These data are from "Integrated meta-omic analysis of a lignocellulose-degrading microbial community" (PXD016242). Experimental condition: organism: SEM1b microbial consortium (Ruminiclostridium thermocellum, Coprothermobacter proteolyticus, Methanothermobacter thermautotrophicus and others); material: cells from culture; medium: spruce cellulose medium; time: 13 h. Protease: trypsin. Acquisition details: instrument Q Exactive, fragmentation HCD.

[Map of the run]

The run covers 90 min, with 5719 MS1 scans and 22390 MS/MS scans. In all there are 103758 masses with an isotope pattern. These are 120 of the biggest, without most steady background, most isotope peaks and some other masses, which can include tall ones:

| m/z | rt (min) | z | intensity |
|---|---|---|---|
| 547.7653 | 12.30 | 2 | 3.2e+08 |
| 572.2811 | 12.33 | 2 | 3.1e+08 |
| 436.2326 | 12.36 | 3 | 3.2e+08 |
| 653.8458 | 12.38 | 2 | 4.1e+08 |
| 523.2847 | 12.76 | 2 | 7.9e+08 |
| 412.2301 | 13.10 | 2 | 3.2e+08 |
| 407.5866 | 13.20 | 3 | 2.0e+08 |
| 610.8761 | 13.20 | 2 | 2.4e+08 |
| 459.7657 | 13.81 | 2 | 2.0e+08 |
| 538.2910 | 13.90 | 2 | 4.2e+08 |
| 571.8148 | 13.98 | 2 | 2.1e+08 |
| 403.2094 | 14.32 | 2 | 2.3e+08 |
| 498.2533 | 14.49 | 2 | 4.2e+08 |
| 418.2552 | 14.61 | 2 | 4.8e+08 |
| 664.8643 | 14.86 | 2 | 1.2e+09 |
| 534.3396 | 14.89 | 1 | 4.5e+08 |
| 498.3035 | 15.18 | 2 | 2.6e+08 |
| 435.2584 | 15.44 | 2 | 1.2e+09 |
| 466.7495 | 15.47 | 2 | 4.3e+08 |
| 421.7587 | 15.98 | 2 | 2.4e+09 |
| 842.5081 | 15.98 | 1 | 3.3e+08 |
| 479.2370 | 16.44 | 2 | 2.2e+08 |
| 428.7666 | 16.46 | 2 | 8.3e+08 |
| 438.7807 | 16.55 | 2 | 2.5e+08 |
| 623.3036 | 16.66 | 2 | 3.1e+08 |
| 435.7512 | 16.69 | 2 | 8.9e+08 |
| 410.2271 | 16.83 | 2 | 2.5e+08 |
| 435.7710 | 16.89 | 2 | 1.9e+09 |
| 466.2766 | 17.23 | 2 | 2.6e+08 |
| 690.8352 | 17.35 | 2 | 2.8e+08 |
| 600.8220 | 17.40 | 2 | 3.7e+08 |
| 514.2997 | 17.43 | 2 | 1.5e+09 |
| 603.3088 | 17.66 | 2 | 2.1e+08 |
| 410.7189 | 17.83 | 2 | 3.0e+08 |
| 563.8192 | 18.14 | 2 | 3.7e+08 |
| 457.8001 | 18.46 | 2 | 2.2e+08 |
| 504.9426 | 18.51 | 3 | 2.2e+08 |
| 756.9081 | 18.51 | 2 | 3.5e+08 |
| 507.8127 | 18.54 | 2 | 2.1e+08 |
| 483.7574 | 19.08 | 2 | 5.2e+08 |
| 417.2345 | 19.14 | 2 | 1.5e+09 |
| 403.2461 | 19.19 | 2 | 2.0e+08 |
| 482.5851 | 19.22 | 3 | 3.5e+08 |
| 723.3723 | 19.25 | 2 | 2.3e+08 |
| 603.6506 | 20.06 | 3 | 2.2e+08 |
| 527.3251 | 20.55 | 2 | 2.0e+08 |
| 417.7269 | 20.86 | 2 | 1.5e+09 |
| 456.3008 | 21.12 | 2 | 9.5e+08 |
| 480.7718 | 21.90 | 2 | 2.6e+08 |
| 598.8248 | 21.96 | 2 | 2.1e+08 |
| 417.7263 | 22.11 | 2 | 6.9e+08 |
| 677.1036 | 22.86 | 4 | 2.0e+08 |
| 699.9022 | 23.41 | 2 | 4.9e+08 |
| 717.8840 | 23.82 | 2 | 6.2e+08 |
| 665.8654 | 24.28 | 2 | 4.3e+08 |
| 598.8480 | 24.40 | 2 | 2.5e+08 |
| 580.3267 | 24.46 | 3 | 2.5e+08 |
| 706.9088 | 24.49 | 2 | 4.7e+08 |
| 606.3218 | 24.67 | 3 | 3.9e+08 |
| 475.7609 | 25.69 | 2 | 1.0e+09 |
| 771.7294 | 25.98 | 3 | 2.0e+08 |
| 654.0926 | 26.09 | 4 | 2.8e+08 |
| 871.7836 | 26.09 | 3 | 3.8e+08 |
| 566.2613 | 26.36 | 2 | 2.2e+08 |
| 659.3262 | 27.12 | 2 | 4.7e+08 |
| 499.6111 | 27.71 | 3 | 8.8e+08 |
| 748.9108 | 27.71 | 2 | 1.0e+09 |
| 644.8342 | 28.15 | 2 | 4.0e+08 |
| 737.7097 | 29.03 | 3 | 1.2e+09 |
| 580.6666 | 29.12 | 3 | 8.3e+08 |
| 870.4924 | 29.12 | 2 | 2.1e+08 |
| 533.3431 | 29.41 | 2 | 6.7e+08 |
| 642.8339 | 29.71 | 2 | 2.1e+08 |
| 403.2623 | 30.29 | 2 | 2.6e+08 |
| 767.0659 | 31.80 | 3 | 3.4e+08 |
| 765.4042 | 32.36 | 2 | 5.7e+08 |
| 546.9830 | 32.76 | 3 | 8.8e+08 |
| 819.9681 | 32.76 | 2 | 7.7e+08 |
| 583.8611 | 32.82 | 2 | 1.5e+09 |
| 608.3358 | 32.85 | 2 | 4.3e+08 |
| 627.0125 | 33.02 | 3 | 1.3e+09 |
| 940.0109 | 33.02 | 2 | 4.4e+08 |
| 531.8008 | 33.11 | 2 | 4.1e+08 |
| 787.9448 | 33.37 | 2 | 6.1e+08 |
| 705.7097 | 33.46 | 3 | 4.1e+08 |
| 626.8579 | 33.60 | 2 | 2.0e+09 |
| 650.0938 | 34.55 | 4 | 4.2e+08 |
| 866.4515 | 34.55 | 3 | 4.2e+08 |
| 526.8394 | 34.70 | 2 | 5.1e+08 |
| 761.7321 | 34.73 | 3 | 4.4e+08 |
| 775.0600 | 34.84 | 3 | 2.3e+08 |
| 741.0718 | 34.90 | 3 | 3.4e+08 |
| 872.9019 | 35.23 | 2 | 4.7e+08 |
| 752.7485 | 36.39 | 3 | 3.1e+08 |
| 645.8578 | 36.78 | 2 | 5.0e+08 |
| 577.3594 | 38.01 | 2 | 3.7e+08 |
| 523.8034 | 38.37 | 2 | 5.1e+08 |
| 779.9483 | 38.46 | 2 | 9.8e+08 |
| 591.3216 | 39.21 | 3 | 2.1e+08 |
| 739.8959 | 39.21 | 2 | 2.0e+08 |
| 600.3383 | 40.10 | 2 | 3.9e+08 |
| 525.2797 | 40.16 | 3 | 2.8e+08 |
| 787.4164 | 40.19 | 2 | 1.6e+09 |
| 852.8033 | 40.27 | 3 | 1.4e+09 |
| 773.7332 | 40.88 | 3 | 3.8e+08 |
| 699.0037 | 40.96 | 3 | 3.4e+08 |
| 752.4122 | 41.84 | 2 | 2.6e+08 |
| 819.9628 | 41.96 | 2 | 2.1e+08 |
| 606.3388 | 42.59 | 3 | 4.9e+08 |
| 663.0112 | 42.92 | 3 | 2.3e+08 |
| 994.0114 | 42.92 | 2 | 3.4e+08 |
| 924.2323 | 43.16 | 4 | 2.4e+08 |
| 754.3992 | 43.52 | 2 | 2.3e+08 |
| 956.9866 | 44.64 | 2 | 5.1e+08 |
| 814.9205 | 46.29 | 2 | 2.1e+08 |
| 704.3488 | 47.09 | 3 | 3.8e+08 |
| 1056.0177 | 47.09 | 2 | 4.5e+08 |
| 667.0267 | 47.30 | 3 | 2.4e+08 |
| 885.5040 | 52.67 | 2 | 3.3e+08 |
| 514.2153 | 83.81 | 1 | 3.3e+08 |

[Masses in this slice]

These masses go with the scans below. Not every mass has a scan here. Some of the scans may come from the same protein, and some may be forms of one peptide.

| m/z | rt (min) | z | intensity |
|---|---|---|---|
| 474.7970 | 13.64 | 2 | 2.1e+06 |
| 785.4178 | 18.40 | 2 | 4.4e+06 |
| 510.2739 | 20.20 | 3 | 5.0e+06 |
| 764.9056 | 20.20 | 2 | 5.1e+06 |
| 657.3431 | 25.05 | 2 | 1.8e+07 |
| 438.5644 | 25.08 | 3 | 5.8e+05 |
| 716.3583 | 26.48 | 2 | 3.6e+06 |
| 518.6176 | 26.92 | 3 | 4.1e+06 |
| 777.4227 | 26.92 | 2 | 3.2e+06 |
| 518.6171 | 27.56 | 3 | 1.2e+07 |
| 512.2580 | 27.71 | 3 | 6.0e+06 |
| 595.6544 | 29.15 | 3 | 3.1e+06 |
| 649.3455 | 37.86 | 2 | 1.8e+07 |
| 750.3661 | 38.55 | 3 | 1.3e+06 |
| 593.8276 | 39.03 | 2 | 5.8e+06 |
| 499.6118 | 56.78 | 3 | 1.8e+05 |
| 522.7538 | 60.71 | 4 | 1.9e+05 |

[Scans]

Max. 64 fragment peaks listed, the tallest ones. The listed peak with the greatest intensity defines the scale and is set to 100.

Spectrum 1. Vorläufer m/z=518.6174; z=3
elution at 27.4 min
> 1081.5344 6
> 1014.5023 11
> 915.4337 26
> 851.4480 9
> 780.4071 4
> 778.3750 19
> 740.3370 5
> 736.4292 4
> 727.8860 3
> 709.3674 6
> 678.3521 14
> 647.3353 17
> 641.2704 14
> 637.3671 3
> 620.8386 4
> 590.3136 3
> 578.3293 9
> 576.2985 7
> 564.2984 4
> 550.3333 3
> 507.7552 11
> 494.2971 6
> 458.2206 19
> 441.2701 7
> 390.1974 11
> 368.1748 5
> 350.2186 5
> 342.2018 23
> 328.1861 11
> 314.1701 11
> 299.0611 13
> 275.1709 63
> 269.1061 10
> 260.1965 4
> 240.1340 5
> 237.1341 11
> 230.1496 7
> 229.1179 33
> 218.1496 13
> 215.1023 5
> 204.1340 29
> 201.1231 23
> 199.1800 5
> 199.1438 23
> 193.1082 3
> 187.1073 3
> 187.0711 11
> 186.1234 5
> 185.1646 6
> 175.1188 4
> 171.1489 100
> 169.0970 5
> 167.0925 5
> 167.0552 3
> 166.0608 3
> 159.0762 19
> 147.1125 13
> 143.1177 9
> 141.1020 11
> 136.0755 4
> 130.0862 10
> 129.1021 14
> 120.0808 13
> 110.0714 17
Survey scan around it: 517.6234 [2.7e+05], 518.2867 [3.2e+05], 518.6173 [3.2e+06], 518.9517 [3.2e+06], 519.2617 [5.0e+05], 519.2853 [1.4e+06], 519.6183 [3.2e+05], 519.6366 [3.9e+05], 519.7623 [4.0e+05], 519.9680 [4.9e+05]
Possible peptides:
1) VVDLIVHMASVD(cam)AK [tentative, 50%]
2) VVDLIVHMASVDAK(cam) [speculative, 25%]
Matched peaks (first sequence):
- Imm-H, 110.0714
- y1-H2O, 129.1021
- y1-NH3, 130.0862
- y1, 147.1125
- int. AS, 159.0762
- int. SV-H2O, 169.0970
- a2, 171.1489
- int. SV, 187.1073
- b2, 199.1438
- y2-NH3, 201.1231
- int. VD, 215.1023
- y2, 218.1496
- int. DL, 229.1179
- int. VH, 237.1341
- int. HM, 269.1061
- b3, 314.1701
- int. VDL, 328.1861
- int. DLI, 342.2018
- int. IVH, 350.2186
- int. VHM, 368.1748
- y3, 390.1974
- int. VDLI, 441.2701
- y8++, 458.2206
- y9++, 507.7552
- y10++, 564.2984
- y5, 576.2985
- y11++, 620.8386
- y6, 647.3353
- y12++, 678.3521
- y13++, 727.8860
- y7, 778.3750
- y8, 915.4337
- y9, 1014.5023

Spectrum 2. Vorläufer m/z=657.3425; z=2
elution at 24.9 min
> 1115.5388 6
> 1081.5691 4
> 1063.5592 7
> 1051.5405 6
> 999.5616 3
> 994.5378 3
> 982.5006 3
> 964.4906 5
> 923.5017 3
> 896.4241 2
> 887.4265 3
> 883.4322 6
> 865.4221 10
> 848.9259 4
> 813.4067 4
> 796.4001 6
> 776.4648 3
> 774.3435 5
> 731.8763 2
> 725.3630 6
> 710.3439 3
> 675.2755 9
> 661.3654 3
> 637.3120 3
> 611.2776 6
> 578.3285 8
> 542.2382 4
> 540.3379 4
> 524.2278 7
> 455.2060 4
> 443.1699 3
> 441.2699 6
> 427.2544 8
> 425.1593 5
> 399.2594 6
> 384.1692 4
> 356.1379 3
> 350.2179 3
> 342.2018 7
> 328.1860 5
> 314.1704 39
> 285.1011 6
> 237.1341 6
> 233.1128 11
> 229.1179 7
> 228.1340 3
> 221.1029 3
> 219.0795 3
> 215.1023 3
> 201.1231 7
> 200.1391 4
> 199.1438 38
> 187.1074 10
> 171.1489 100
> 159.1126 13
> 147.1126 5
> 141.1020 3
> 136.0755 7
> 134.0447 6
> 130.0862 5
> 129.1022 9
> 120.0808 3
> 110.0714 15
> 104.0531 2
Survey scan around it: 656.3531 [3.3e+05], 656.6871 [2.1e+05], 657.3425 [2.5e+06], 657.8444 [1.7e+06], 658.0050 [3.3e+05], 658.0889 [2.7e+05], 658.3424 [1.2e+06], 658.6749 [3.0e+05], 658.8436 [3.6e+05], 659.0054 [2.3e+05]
Possible peptides:
1) VVDLIVHM(ox)ASVD [firm, 99%]
Matched peaks:
- Imm-M, 104.0531
- Imm-H, 110.0714
- y1, 134.0447
- int. SV-CO, 159.1126
- a2, 171.1489
- int. SV, 187.1074
- b2, 199.1438
- int. DL-CO, 201.1231
- y2-H2O, 215.1023
- int. M(ox)A, 219.0795
- int. DL, 229.1179
- y2, 233.1128
- int. VH, 237.1341
- int. HM(ox), 285.1011
- b3, 314.1704
- int. VDL, 328.1860
- int. DLI, 342.2018
- int. IVH, 350.2179
- int. HM(ox)A, 356.1379
- int. VHM(ox), 384.1692
- a4, 399.2594
- b4, 427.2544
- int. VDLI, 441.2699
- int. HM(ox)AS, 443.1699
- int. VHM(ox)A, 455.2060
- b5, 540.3379
- y6-CH4SO, 611.2776
- y6, 675.2755
- y7-CH4SO, 710.3439
- y7, 774.3435
- b7, 776.4648
- y8, 887.4265
- b8, 923.5017
- y9-H2O, 982.5006
- b9, 994.5378
- y10-CH4SO, 1051.5405
- b10-H2O, 1063.5592
- b10, 1081.5691
- y10, 1115.5388

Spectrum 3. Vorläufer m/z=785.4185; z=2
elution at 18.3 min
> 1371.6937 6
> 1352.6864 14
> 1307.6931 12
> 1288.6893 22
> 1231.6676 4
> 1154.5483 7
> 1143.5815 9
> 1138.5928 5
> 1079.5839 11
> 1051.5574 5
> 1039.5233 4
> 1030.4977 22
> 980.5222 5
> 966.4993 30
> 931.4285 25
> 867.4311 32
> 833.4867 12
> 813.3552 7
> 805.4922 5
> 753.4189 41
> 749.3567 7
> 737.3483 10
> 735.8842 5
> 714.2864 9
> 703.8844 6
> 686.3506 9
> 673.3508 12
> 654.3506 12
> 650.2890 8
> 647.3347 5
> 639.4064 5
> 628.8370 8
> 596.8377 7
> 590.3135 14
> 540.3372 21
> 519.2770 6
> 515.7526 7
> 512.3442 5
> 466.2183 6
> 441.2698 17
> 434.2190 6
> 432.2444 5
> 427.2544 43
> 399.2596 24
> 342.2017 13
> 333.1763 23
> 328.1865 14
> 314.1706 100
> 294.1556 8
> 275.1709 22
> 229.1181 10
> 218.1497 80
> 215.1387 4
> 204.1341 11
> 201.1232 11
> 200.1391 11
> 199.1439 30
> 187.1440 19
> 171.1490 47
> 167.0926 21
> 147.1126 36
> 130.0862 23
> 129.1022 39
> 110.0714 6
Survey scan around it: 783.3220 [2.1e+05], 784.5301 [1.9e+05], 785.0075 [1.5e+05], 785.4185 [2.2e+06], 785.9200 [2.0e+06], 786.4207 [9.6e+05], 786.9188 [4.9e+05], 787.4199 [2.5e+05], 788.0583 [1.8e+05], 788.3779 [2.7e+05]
Compared with scan 2, the neutral mass is about 256.15 Da heavier. Recurring here: scan 2's b2, b3, b4 and b5. Moved by the same mass: scan 2's y6 to 931.4285 (y8 here), y7 to 1030.4977 (y9 here), y8 to 1143.5815 (y10 here), y10 to 1371.6937 (y12 here).
Possible peptides:
1) VVDLIVH(cam)M(ox)ASVDAK [good, 90%]
Matched peaks:
- Imm-H, 110.0714
- y1-H2O, 129.1022
- y1-NH3, 130.0862
- y1, 147.1126
- a2, 171.1490
- b2, 199.1439
- y2-H2O, 200.1391
- y2-NH3, 201.1232
- y2, 218.1497
- int. DL, 229.1181
- int. VH(cam), 294.1556
- b3, 314.1706
- int. VDL, 328.1865
- y3, 333.1763
- int. DLI, 342.2017
- a4, 399.2596
- b4, 427.2544
- y4, 432.2444
- y8-CH4SO++, 434.2190
- int. VDLI, 441.2698
- y8++, 466.2183
- a5, 512.3442
- y9++, 515.7526
- y5, 519.2770
- b5, 540.3372
- y6, 590.3135
- y11-CH4SO++, 596.8377
- y11++, 628.8370
- b6, 639.4064
- y12-CH4SO++, 654.3506
- y7-CH4SO, 673.3508
- y12++, 686.3506
- y13-CH4SO++, 703.8844
- y13++, 735.8842
- y7, 737.3483
- parent-CH4SO++, 753.4189
- a7, 805.4922
- b7, 833.4867
- y8-CH4SO, 867.4311
- y8, 931.4285
- y9-CH4SO, 966.4993
- b8, 980.5222
- y9, 1030.4977
- b9, 1051.5574
- y10-CH4SO, 1079.5839
- b10, 1138.5928
- y10, 1143.5815
- b12-CH4SO, 1288.6893
- y12-CH4SO, 1307.6931
- b12, 1352.6864
- y12, 1371.6937

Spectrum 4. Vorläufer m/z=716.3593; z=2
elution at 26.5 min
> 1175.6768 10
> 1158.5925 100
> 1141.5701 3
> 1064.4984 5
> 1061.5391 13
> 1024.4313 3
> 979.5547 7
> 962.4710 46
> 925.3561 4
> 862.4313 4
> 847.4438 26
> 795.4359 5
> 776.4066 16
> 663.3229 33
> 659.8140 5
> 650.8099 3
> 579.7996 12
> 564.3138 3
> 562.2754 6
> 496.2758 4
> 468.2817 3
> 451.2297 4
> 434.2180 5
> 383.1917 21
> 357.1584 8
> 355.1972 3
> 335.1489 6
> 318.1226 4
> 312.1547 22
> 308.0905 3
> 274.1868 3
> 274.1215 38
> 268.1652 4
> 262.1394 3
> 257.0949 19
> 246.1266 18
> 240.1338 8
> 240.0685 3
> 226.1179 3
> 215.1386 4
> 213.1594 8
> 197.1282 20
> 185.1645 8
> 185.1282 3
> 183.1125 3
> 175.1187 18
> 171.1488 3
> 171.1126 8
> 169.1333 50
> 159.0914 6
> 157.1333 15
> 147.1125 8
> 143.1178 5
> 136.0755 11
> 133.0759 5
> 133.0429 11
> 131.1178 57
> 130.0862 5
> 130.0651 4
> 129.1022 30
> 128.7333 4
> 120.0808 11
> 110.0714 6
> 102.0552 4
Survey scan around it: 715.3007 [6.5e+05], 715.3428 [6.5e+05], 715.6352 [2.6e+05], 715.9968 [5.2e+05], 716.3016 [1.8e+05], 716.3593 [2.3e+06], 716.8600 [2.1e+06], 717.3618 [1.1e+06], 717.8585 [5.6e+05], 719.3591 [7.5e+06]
Possible peptides:
1) IC(cam)PVDAITQVC(cam)R [firm, 99%]
Matched peaks:
- Imm-C(cam), 133.0429
- int. AI-CO, 157.1333
- int. PV-CO, 169.1333
- y1, 175.1187
- int. AI, 185.1282
- int. PV, 197.1282
- int. IT, 215.1386
- a2, 246.1266
- b2, 274.1215
- int. PVD, 312.1547
- y2-NH3, 318.1226
- y2, 335.1489
- int. C(cam)PV, 357.1584
- int. PVDA, 383.1917
- y3, 434.2180
- int. PVDAI, 496.2758
- y4, 562.2754
- y10++, 579.7996
- y11-H2O++, 650.8099
- y11++, 659.8140
- y5, 663.3229
- y6, 776.4066
- y7, 847.4438
- y8, 962.4710
- y9, 1061.5391
- y10-NH3, 1141.5701
- y10, 1158.5925

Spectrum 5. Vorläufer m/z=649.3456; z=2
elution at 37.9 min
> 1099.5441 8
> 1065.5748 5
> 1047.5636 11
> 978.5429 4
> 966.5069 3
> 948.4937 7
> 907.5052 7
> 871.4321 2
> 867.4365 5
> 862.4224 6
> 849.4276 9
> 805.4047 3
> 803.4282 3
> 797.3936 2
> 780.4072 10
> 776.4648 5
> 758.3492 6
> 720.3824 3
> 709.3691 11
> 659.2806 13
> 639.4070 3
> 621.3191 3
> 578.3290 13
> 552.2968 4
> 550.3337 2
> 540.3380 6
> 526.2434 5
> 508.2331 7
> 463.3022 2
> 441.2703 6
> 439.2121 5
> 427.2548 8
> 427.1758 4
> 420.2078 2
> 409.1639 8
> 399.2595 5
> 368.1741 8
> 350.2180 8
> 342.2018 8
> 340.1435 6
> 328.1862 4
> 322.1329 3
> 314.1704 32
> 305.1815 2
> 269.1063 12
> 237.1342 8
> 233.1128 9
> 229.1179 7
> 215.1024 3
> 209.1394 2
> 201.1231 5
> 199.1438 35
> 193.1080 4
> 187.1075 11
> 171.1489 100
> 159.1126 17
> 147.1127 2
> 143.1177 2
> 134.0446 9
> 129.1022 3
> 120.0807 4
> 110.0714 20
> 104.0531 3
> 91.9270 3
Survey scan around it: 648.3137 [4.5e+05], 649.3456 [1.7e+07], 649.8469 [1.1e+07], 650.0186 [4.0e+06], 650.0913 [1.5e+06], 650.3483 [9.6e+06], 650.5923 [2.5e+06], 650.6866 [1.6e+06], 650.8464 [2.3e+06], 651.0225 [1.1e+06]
Relative to scan 2, the neutral mass is about 15.99 Da lighter. Recurring here: scan 2's b2, b3, b4, b5, b7, y1 and y2. Shifted by that mass: scan 2's b8 to 907.5052, b9 to 978.5429, b10 to 1065.5748, y6 to 659.2806, y7 to 758.3492.
Possible peptides:
1) VVDLIVHMASVD [firm, 99%]
Matched peaks:
- Imm-M, 104.0531
- Imm-H, 110.0714
- y1, 134.0446
- int. SV-CO, 159.1126
- a2, 171.1489
- int. SV, 187.1075
- b2, 199.1438
- int. DL-CO, 201.1231
- int. VH-CO, 209.1394
- y2-H2O, 215.1024
- int. DL, 229.1179
- y2, 233.1128
- int. VH, 237.1342
- int. HM, 269.1063
- b3, 314.1704
- int. VDL, 328.1862
- int. HMA, 340.1435
- int. DLI, 342.2018
- int. IVH, 350.2180
- int. VHM, 368.1741
- a4, 399.2595
- int. HMAS, 427.1758
- b4, 427.2548
- int. VHMA, 439.2121
- int. VDLI, 441.2703
- int. LIVH, 463.3022
- b5, 540.3380
- b6, 639.4070
- y6, 659.2806
- y7, 758.3492
- b7, 776.4648
- y8, 871.4321
- b8, 907.5052
- y9-H2O, 966.5069
- b9, 978.5429
- b10-H2O, 1047.5636
- b10, 1065.5748
- y10, 1099.5441

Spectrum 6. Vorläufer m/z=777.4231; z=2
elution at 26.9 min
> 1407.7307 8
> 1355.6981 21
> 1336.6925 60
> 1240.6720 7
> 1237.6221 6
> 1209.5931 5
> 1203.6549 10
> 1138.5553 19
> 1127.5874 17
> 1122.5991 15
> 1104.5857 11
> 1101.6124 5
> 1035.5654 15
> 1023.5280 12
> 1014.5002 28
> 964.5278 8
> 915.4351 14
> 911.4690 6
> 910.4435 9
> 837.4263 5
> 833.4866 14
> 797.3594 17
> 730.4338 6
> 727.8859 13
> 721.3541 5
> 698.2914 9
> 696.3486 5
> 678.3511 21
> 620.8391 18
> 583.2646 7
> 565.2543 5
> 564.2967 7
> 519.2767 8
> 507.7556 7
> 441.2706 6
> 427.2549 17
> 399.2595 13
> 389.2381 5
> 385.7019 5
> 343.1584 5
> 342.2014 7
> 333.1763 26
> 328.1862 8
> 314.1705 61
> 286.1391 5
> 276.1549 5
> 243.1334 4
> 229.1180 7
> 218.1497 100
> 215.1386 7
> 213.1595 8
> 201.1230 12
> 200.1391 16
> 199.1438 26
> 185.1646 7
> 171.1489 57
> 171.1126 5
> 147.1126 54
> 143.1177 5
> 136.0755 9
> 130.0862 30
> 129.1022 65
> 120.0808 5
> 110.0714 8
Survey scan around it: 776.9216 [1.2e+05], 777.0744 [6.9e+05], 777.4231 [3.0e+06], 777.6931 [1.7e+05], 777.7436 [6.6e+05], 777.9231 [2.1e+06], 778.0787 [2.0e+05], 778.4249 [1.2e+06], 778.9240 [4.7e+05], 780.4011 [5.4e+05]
Relative to scan 3, the neutral mass is about 15.99 Da lighter. Recurring here: that scan's b2, b3, b4, b7, y1, y2, y3 and y5. Shifted by that mass: that scan's b8 to 964.5278, b9 to 1035.5654, b10 to 1122.5991, b12 to 1336.6925, y7 to 721.3541.
Possible peptides:
1) VVDLIVH(cam)MASVDAK [good, 90%]
Matched peaks:
- Imm-H, 110.0714
- y1-H2O, 129.1022
- y1-NH3, 130.0862
- y1, 147.1126
- a2, 171.1489
- int. IV-CO, 185.1646
- b2, 199.1438
- y2-H2O, 200.1391
- y2-NH3, 201.1230
- int. IV, 213.1595
- y2, 218.1497
- int. DL, 229.1180
- int. VDA, 286.1391
- b3, 314.1705
- int. VDL, 328.1862
- y3, 333.1763
- int. DLI, 342.2014
- a4, 399.2595
- b4, 427.2549
- int. VDLI, 441.2706
- y9++, 507.7556
- y5, 519.2767
- y10++, 564.2967
- y11++, 620.8391
- y12++, 678.3511
- y7, 721.3541
- y13++, 727.8859
- b7, 833.4866
- y8, 915.4351
- b8, 964.5278
- y9, 1014.5002
- b9, 1035.5654
- b10-H2O, 1104.5857
- b10, 1122.5991
- y10, 1127.5874
- b11-H2O, 1203.6549
- y11, 1240.6720
- b12, 1336.6925
- y12, 1355.6981
- b13, 1407.7307

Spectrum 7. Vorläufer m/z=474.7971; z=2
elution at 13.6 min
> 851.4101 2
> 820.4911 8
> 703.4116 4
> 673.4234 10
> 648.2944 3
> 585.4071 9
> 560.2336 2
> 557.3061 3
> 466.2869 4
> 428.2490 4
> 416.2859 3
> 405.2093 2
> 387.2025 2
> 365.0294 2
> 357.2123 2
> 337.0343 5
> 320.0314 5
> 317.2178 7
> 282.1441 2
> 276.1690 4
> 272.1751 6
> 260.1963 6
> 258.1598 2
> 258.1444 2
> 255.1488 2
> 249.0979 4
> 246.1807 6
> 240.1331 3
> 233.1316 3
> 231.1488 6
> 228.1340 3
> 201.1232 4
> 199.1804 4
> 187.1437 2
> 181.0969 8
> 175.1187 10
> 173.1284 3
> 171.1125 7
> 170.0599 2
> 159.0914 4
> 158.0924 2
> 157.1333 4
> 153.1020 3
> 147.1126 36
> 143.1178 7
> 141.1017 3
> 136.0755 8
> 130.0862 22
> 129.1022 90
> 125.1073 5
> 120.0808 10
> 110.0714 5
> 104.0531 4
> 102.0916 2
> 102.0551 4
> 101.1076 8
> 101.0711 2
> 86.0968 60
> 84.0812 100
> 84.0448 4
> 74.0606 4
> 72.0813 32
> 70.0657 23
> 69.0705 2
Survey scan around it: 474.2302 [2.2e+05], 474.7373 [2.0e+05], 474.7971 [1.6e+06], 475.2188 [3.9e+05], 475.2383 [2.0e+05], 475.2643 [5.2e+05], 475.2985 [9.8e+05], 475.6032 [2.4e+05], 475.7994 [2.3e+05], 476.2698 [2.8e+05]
Possible peptides:
1) KFGTVVAVK [firm, 99%]
Matched peaks:
- Imm-V, 72.0813
- Imm-T, 74.0606
- Imm-K-NH3, 84.0812
- a1, 101.1076
- Imm-F, 120.0808
- y1-H2O, 129.1022
- y1-NH3, 130.0862
- y1, 147.1126
- int. GTV-H2O, 240.1331
- y2, 246.1807
- int. GTV, 258.1444
- b2-H2O, 258.1598
- b2, 276.1690
- y3, 317.2178
- int. GTVV, 357.2123
- int. FGTV, 405.2093
- y4, 416.2859
- parent-NH3++, 466.2869
- y7, 673.4234
- b7, 703.4116
- y8, 820.4911

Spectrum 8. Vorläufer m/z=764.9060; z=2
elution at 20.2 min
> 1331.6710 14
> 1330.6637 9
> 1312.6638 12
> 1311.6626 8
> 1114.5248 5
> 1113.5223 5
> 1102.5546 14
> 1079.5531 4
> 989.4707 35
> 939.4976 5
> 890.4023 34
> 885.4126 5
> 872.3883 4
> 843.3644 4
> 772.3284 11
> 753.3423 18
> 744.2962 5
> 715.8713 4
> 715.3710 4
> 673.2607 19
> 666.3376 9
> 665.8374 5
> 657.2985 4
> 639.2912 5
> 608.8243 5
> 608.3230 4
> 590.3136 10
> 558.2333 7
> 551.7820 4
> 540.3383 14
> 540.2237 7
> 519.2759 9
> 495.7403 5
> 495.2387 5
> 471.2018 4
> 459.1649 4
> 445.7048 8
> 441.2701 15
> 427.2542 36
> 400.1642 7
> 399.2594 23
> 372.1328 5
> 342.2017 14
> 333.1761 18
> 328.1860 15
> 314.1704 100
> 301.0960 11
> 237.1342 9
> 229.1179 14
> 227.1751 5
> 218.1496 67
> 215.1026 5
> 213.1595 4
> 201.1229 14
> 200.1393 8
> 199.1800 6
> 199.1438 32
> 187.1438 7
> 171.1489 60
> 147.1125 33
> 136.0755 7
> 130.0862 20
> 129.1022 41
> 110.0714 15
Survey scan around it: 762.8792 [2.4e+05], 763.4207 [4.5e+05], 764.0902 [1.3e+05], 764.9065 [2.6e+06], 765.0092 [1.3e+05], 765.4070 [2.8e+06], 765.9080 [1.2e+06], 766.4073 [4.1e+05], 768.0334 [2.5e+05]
Relative to scan 6, the neutral mass is about 25.03 Da lighter. Recurring here: that scan's b2, b3, b4, y1, y2, y3 and y5. Moved by the same mass, divided by the ion's charge: scan 6's b8 to 939.4976, b12 to 1311.6626, y8 to 890.4023, y9 to 989.4707, y9++ to 495.2387.
Possible peptides:
1) VVDLIVHM(diox)ASVDAK [good, 90%]
Matched peaks:
- Imm-H, 110.0714
- y1-H2O, 129.1022
- y1-NH3, 130.0862
- y1, 147.1125
- a2, 171.1489
- b2, 199.1438
- int. LI-CO, 199.1800
- y2-H2O, 200.1393
- y2-NH3, 201.1229
- int. IV, 213.1595
- int. VD, 215.1026
- y2, 218.1496
- int. LI, 227.1751
- int. DL, 229.1179
- int. VH, 237.1342
- int. HM(diox), 301.0960
- b3, 314.1704
- int. VDL, 328.1860
- y3, 333.1761
- int. DLI, 342.2017
- int. HM(diox)A, 372.1328
- a4, 399.2594
- int. VHM(diox), 400.1642
- b4, 427.2542
- int. VDLI, 441.2701
- y8++, 445.7048
- int. HM(diox)AS, 459.1649
- int. VHM(diox)A, 471.2018
- y9++, 495.2387
- y9++ M+1, 495.7403
- y5, 519.2759
- b5, 540.3383
- y10++, 551.7820
- y6, 590.3136
- y11++, 608.3230
- y11++ M+1, 608.8243
- y12++, 665.8374
- y13++, 715.3710
- y13++ M+1, 715.8713
- y7, 753.3423
- y8-H2O, 872.3883
- y8, 890.4023
- b8, 939.4976
- y9, 989.4707
- b10-H2O, 1079.5531
- y10, 1102.5546
- b12, 1311.6626
- y12-H2O, 1312.6638
- y12, 1330.6637
- y12 M+1, 1331.6710

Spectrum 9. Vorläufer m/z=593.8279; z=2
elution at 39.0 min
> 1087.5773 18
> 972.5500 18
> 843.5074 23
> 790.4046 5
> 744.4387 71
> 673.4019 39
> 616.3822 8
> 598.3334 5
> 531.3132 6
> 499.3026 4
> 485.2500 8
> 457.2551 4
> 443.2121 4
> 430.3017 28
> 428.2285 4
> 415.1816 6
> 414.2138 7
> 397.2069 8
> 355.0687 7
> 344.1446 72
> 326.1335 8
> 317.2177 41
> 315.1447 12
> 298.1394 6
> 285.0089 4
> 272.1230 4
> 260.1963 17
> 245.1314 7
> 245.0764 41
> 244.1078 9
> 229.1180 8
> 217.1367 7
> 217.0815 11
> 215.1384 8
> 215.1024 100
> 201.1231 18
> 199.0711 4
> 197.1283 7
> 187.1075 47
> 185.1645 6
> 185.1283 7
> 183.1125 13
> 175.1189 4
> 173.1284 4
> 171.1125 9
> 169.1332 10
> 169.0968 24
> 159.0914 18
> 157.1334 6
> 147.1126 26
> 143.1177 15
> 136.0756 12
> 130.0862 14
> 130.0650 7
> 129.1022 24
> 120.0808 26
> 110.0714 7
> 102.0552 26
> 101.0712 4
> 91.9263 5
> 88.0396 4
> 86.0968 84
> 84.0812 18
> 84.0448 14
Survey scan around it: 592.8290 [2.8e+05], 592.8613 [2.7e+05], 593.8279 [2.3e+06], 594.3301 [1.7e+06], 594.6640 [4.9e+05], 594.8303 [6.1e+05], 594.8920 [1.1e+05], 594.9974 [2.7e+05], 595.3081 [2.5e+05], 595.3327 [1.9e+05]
Possible peptides:
1) VDEVAGWLGLK [firm, 99%]
Matched peaks:
- Imm-E-H2O, 84.0448
- Imm-K-NH3, 84.0812
- Imm-L/I, 86.0968
- Imm-D, 88.0396
- Imm-E, 102.0552
- y1-H2O, 129.1022
- y1-NH3, 130.0862
- int. VA-CO, 143.1177
- y1, 147.1126
- Imm-W, 159.0914
- int. VA, 171.1125
- a2, 187.1075
- int. EV-CO, 201.1231
- b2, 215.1024
- int. DE-CO, 217.0815
- int. EV, 229.1180
- int. GW, 244.1078
- int. DE, 245.0764
- y2, 260.1963
- int. AGW, 315.1447
- y3, 317.2177
- b3-H2O, 326.1335
- b3, 344.1446
- int. VAGW, 414.2138
- int. DEVA, 415.1816
- int. AGWL, 428.2285
- y4, 430.3017
- b4, 443.2121
- y5, 616.3822
- y6, 673.4019
- y7, 744.4387
- y8, 843.5074
- y9, 972.5500
- y10, 1087.5773

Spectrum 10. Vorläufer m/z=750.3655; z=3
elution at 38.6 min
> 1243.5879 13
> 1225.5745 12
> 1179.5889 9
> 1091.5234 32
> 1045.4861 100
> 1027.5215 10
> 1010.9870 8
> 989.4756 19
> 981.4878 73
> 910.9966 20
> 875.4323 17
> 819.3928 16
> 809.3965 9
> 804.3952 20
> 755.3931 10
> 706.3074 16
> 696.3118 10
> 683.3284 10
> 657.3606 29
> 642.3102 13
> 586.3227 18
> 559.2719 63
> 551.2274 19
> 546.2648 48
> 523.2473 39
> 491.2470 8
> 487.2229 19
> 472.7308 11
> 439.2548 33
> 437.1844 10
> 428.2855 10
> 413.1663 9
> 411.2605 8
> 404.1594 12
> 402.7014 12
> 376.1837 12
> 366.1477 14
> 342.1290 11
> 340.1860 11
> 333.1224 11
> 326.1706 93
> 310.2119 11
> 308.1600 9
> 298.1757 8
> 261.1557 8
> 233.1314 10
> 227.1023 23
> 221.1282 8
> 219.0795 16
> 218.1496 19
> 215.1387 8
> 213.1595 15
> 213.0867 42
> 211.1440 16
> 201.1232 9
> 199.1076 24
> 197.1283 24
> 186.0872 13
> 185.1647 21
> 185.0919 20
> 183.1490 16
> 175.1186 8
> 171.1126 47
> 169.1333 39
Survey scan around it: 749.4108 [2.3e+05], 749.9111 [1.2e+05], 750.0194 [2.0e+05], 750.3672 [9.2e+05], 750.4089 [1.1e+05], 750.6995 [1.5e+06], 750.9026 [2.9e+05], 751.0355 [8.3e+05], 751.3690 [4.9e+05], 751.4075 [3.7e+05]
Possible peptides: not identified

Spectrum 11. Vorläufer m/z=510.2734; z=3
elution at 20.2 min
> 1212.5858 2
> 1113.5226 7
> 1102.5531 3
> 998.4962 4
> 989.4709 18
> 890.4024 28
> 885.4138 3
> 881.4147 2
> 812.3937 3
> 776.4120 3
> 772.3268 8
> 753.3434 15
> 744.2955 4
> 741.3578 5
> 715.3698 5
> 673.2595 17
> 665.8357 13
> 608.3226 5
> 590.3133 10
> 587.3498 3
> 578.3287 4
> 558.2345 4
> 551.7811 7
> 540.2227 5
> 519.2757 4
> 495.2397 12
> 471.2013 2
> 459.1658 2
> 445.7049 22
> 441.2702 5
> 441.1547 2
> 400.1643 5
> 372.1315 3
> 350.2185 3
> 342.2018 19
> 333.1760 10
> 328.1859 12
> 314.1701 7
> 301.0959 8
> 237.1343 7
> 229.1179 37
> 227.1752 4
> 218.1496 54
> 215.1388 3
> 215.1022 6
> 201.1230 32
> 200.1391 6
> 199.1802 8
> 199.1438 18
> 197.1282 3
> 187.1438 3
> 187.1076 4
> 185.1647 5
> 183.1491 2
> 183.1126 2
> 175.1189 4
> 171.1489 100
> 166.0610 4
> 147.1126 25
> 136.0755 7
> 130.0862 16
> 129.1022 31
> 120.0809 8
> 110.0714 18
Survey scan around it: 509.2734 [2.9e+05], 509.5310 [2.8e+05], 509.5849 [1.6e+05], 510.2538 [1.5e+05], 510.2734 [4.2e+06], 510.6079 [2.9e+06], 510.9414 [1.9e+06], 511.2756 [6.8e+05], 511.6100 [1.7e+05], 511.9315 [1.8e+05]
The same neutral mass as scan 8, at another charge and at about the same time. Recurring here: that scan's y8++, y9, y9++, y10, y10++, y11++, y12++ and y13++.
Possible peptides:
1) VVDLIVHM(diox)ASVDAK [good, 90%]
Matched peaks:
- Imm-H, 110.0714
- y1-H2O, 129.1022
- y1-NH3, 130.0862
- y1, 147.1126
- a2, 171.1489
- int. SV, 187.1076
- b2, 199.1438
- int. LI-CO, 199.1802
- y2-H2O, 200.1391
- y2-NH3, 201.1230
- int. VD, 215.1022
- y2, 218.1496
- int. LI, 227.1752
- int. DL, 229.1179
- int. VH, 237.1343
- int. HM(diox), 301.0959
- b3, 314.1701
- int. VDL, 328.1859
- y3, 333.1760
- int. DLI, 342.2018
- int. IVH, 350.2185
- int. HM(diox)A, 372.1315
- int. VHM(diox), 400.1643
- int. VDLI, 441.2702
- y8++, 445.7049
- int. HM(diox)AS, 459.1658
- int. VHM(diox)A, 471.2013
- y9++, 495.2397
- y5, 519.2757
- y10++, 551.7811
- y6, 590.3133
- y11++, 608.3226
- y12++, 665.8357
- y13++, 715.3698
- y7, 753.3434
- y8, 890.4024
- y9, 989.4709
- y10, 1102.5531

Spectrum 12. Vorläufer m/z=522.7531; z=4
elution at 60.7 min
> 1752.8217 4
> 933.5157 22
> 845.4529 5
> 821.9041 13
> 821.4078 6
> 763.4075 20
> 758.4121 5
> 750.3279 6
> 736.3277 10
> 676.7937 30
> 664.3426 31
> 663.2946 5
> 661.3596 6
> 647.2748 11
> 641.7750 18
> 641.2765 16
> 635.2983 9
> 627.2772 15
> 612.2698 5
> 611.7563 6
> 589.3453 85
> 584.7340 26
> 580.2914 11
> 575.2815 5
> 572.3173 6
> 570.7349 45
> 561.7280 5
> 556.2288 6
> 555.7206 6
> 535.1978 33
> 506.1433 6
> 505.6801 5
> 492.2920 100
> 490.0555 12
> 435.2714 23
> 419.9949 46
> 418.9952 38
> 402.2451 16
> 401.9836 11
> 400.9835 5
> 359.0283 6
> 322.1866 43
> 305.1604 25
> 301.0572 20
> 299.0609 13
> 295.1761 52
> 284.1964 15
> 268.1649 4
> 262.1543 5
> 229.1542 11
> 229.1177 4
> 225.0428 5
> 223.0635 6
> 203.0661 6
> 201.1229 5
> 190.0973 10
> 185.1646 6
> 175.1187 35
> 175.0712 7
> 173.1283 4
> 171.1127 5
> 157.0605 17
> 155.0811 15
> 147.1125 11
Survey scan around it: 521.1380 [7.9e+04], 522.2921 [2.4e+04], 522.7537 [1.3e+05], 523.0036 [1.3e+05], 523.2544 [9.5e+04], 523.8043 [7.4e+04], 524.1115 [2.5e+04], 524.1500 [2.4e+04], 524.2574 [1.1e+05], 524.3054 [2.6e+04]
Possible peptides: no reliable match

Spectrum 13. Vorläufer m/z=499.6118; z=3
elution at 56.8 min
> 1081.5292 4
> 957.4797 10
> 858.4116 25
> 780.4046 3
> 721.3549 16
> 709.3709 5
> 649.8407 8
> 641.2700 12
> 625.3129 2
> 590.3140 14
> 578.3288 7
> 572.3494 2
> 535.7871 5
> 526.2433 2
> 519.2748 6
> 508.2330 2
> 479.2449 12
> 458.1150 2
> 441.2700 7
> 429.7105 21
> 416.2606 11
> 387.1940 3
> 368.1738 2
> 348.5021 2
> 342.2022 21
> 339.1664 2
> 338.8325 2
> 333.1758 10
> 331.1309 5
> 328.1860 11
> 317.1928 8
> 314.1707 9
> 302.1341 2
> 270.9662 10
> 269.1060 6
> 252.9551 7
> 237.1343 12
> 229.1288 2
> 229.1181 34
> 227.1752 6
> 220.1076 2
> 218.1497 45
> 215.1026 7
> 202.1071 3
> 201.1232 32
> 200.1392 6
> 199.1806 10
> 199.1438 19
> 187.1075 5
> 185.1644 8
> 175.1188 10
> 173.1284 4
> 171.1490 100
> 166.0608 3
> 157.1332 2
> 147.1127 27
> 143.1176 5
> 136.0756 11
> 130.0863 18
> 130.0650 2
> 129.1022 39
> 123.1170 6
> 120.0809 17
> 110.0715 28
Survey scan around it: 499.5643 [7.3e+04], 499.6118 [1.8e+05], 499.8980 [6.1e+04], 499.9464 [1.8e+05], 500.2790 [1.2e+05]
Against scan 6, this peptide measures about 57.02 Da lighter. Shared peaks include scan 6's b2, b3, y1, y2, y3, y5 and y7. Shifted by that mass, divided by the ion's charge: scan 6's y8 to 858.4116, y9 to 957.4797, y9++ to 479.2449, y10++ to 535.7871, y12++ to 649.8407.
Possible peptides:
1) VVDLIVHMASVDAK [firm, 99%]
Matched peaks:
- Imm-H, 110.0715
- y1-H2O, 129.1022
- y1-NH3, 130.0863
- y1, 147.1127
- a2, 171.1490
- int. SV, 187.1075
- b2, 199.1438
- int. LI-CO, 199.1806
- y2-H2O, 200.1392
- y2-NH3, 201.1232
- int. VD, 215.1026
- y2, 218.1497
- int. LI, 227.1752
- int. DL, 229.1181
- int. VH, 237.1343
- int. HM, 269.1060
- int. SVD, 302.1341
- b3, 314.1707
- int. VDL, 328.1860
- y3, 333.1758
- int. DLI, 342.2022
- int. VHM, 368.1738
- y8++, 429.7105
- int. VDLI, 441.2700
- y9++, 479.2449
- y5, 519.2748
- y10++, 535.7871
- y6, 590.3140
- y12++, 649.8407
- y7, 721.3549
- y8, 858.4116
- y9, 957.4797

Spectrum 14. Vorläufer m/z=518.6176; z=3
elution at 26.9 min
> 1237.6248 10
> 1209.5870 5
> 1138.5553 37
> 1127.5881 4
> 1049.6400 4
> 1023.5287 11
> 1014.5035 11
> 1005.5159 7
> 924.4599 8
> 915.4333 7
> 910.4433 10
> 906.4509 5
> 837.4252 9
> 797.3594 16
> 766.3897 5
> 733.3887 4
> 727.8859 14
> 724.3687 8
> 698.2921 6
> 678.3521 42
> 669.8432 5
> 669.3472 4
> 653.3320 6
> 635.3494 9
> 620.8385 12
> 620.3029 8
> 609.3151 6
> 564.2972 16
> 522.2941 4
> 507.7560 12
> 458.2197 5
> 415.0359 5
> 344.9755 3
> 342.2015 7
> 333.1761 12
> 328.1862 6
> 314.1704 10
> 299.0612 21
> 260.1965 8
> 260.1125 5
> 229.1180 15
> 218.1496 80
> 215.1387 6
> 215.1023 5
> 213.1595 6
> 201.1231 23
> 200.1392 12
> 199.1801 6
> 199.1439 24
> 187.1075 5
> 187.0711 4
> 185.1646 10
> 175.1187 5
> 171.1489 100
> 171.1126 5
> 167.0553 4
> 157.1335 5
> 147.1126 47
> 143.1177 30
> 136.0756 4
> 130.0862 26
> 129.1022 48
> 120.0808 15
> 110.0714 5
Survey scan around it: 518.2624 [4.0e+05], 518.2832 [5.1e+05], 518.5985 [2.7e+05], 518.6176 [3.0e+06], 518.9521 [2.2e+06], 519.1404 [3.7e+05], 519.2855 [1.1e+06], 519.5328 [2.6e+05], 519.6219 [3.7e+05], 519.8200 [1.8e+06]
The same neutral mass as scan 6, in a different charge state and at about the same time. Recurring here: scan 6's y8, y9, y9++, y10, y10++, y11++, y12++ and y13++.
Possible peptides:
1) VVDLIVH(cam)MASVDAK [fair, 65%]
2) VVDLIVHM(cam)ASVDAK [speculative, 10%]
Matched peaks (first sequence):
- Imm-H, 110.0714
- y1-H2O, 129.1022
- y1-NH3, 130.0862
- y1, 147.1126
- a2, 171.1489
- int. IV-CO, 185.1646
- int. DA, 187.0711
- int. SV, 187.1075
- b2, 199.1439
- y2-H2O, 200.1392
- y2-NH3, 201.1231
- int. IV, 213.1595
- int. VD, 215.1023
- y2, 218.1496
- int. DL, 229.1180
- b3, 314.1704
- int. VDL, 328.1862
- y3, 333.1761
- int. DLI, 342.2015
- y8++, 458.2197
- y9++, 507.7560
- y10++, 564.2972
- y11++, 620.8385
- y12-H2O++, 669.3472
- y12-NH3++, 669.8432
- y12++, 678.3521
- y13++, 727.8859
- y8, 915.4333
- y9, 1014.5035
- y10, 1127.5881

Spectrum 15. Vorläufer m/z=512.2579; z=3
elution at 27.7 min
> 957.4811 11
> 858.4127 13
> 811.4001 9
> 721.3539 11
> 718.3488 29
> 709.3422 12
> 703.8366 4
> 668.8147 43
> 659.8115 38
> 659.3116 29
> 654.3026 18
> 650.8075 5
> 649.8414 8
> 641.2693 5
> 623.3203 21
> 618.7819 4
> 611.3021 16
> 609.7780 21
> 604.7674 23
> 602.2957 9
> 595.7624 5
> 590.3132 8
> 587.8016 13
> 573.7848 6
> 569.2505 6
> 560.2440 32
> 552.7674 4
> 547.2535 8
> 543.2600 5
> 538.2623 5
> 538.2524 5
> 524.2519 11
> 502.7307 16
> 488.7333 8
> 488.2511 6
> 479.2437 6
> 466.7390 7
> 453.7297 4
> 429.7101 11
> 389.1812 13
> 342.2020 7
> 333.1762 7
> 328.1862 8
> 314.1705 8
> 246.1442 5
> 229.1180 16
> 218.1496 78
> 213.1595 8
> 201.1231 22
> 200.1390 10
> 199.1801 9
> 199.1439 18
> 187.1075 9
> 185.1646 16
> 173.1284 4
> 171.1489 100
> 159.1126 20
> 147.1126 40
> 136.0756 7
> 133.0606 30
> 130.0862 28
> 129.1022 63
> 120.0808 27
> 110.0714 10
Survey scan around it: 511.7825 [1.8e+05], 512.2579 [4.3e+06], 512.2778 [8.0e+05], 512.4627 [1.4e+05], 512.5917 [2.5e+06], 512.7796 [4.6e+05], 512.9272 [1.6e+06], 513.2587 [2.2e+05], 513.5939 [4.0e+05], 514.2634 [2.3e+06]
Possible peptides: unidentified

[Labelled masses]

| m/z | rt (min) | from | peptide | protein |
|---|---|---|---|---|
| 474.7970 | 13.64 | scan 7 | KFGTVVAVK | Sugar-binding transport ATP-binding protein (B5Y7I8) |
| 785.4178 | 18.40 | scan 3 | VVDLIVH(cam)M(ox)ASVDAK | Glyceraldehyde-3-phosphate dehydrogenase (A3DBP9) |
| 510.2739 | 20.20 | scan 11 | VVDLIVHM(diox)ASVDAK | Glyceraldehyde-3-phosphate dehydrogenase (A3DBP9) |
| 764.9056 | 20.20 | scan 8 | VVDLIVHM(diox)ASVDAK | Glyceraldehyde-3-phosphate dehydrogenase (A3DBP9) |
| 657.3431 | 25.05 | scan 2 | VVDLIVHM(ox)ASVD | Glyceraldehyde-3-phosphate dehydrogenase (A3DBP9) |
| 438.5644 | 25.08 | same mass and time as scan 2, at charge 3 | VVDLIVHM(ox)ASVD | Glyceraldehyde-3-phosphate dehydrogenase (A3DBP9) |
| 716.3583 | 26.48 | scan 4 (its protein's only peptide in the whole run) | IC(cam)PVDAITQVC(cam)R | 4Fe-4S binding protein (A0A7J4MXD8) (rests on one peptide) |
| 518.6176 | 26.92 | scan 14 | VVDLIVH(cam)MASVDAK (uncertain) | Glyceraldehyde-3-phosphate dehydrogenase (A3DBP9), if the peptide is right |
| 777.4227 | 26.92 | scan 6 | VVDLIVH(cam)MASVDAK | Glyceraldehyde-3-phosphate dehydrogenase (A3DBP9) |
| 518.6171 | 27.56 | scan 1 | VVDLIVHMASVD(cam)AK (only a guess) | Glyceraldehyde-3-phosphate dehydrogenase (A3DBP9), if the peptide is right |
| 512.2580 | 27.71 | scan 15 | unknown | - |
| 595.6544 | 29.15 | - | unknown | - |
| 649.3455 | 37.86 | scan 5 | VVDLIVHMASVD | Glyceraldehyde-3-phosphate dehydrogenase (A3DBP9) |
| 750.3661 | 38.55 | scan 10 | unknown | - |
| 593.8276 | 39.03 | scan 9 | VDEVAGWLGLK | Sugar-binding transport ATP-binding protein (B5Y7I8) |
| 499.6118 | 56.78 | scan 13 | VVDLIVHMASVDAK | Glyceraldehyde-3-phosphate dehydrogenase (A3DBP9) |
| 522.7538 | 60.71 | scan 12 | unknown | - |

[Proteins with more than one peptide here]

- Scans 2, 3, 5, 6, 8, 11 and 13: 2 peptides of Glyceraldehyde-3-phosphate dehydrogenase (Cthe_0137, A3DBP9, Acetivibrio thermocellus). These scans cover residues 323-336 of its 336 residues. Scans 1 and 14 may belong here too.
- Scans 7 and 9: 2 peptides of Sugar-binding transport ATP-binding protein (COPRO5265_0369, B5Y7I8, Coprothermobacter proteolyticus). These scans cover residues 12-20 and 114-124 of its 395 residues.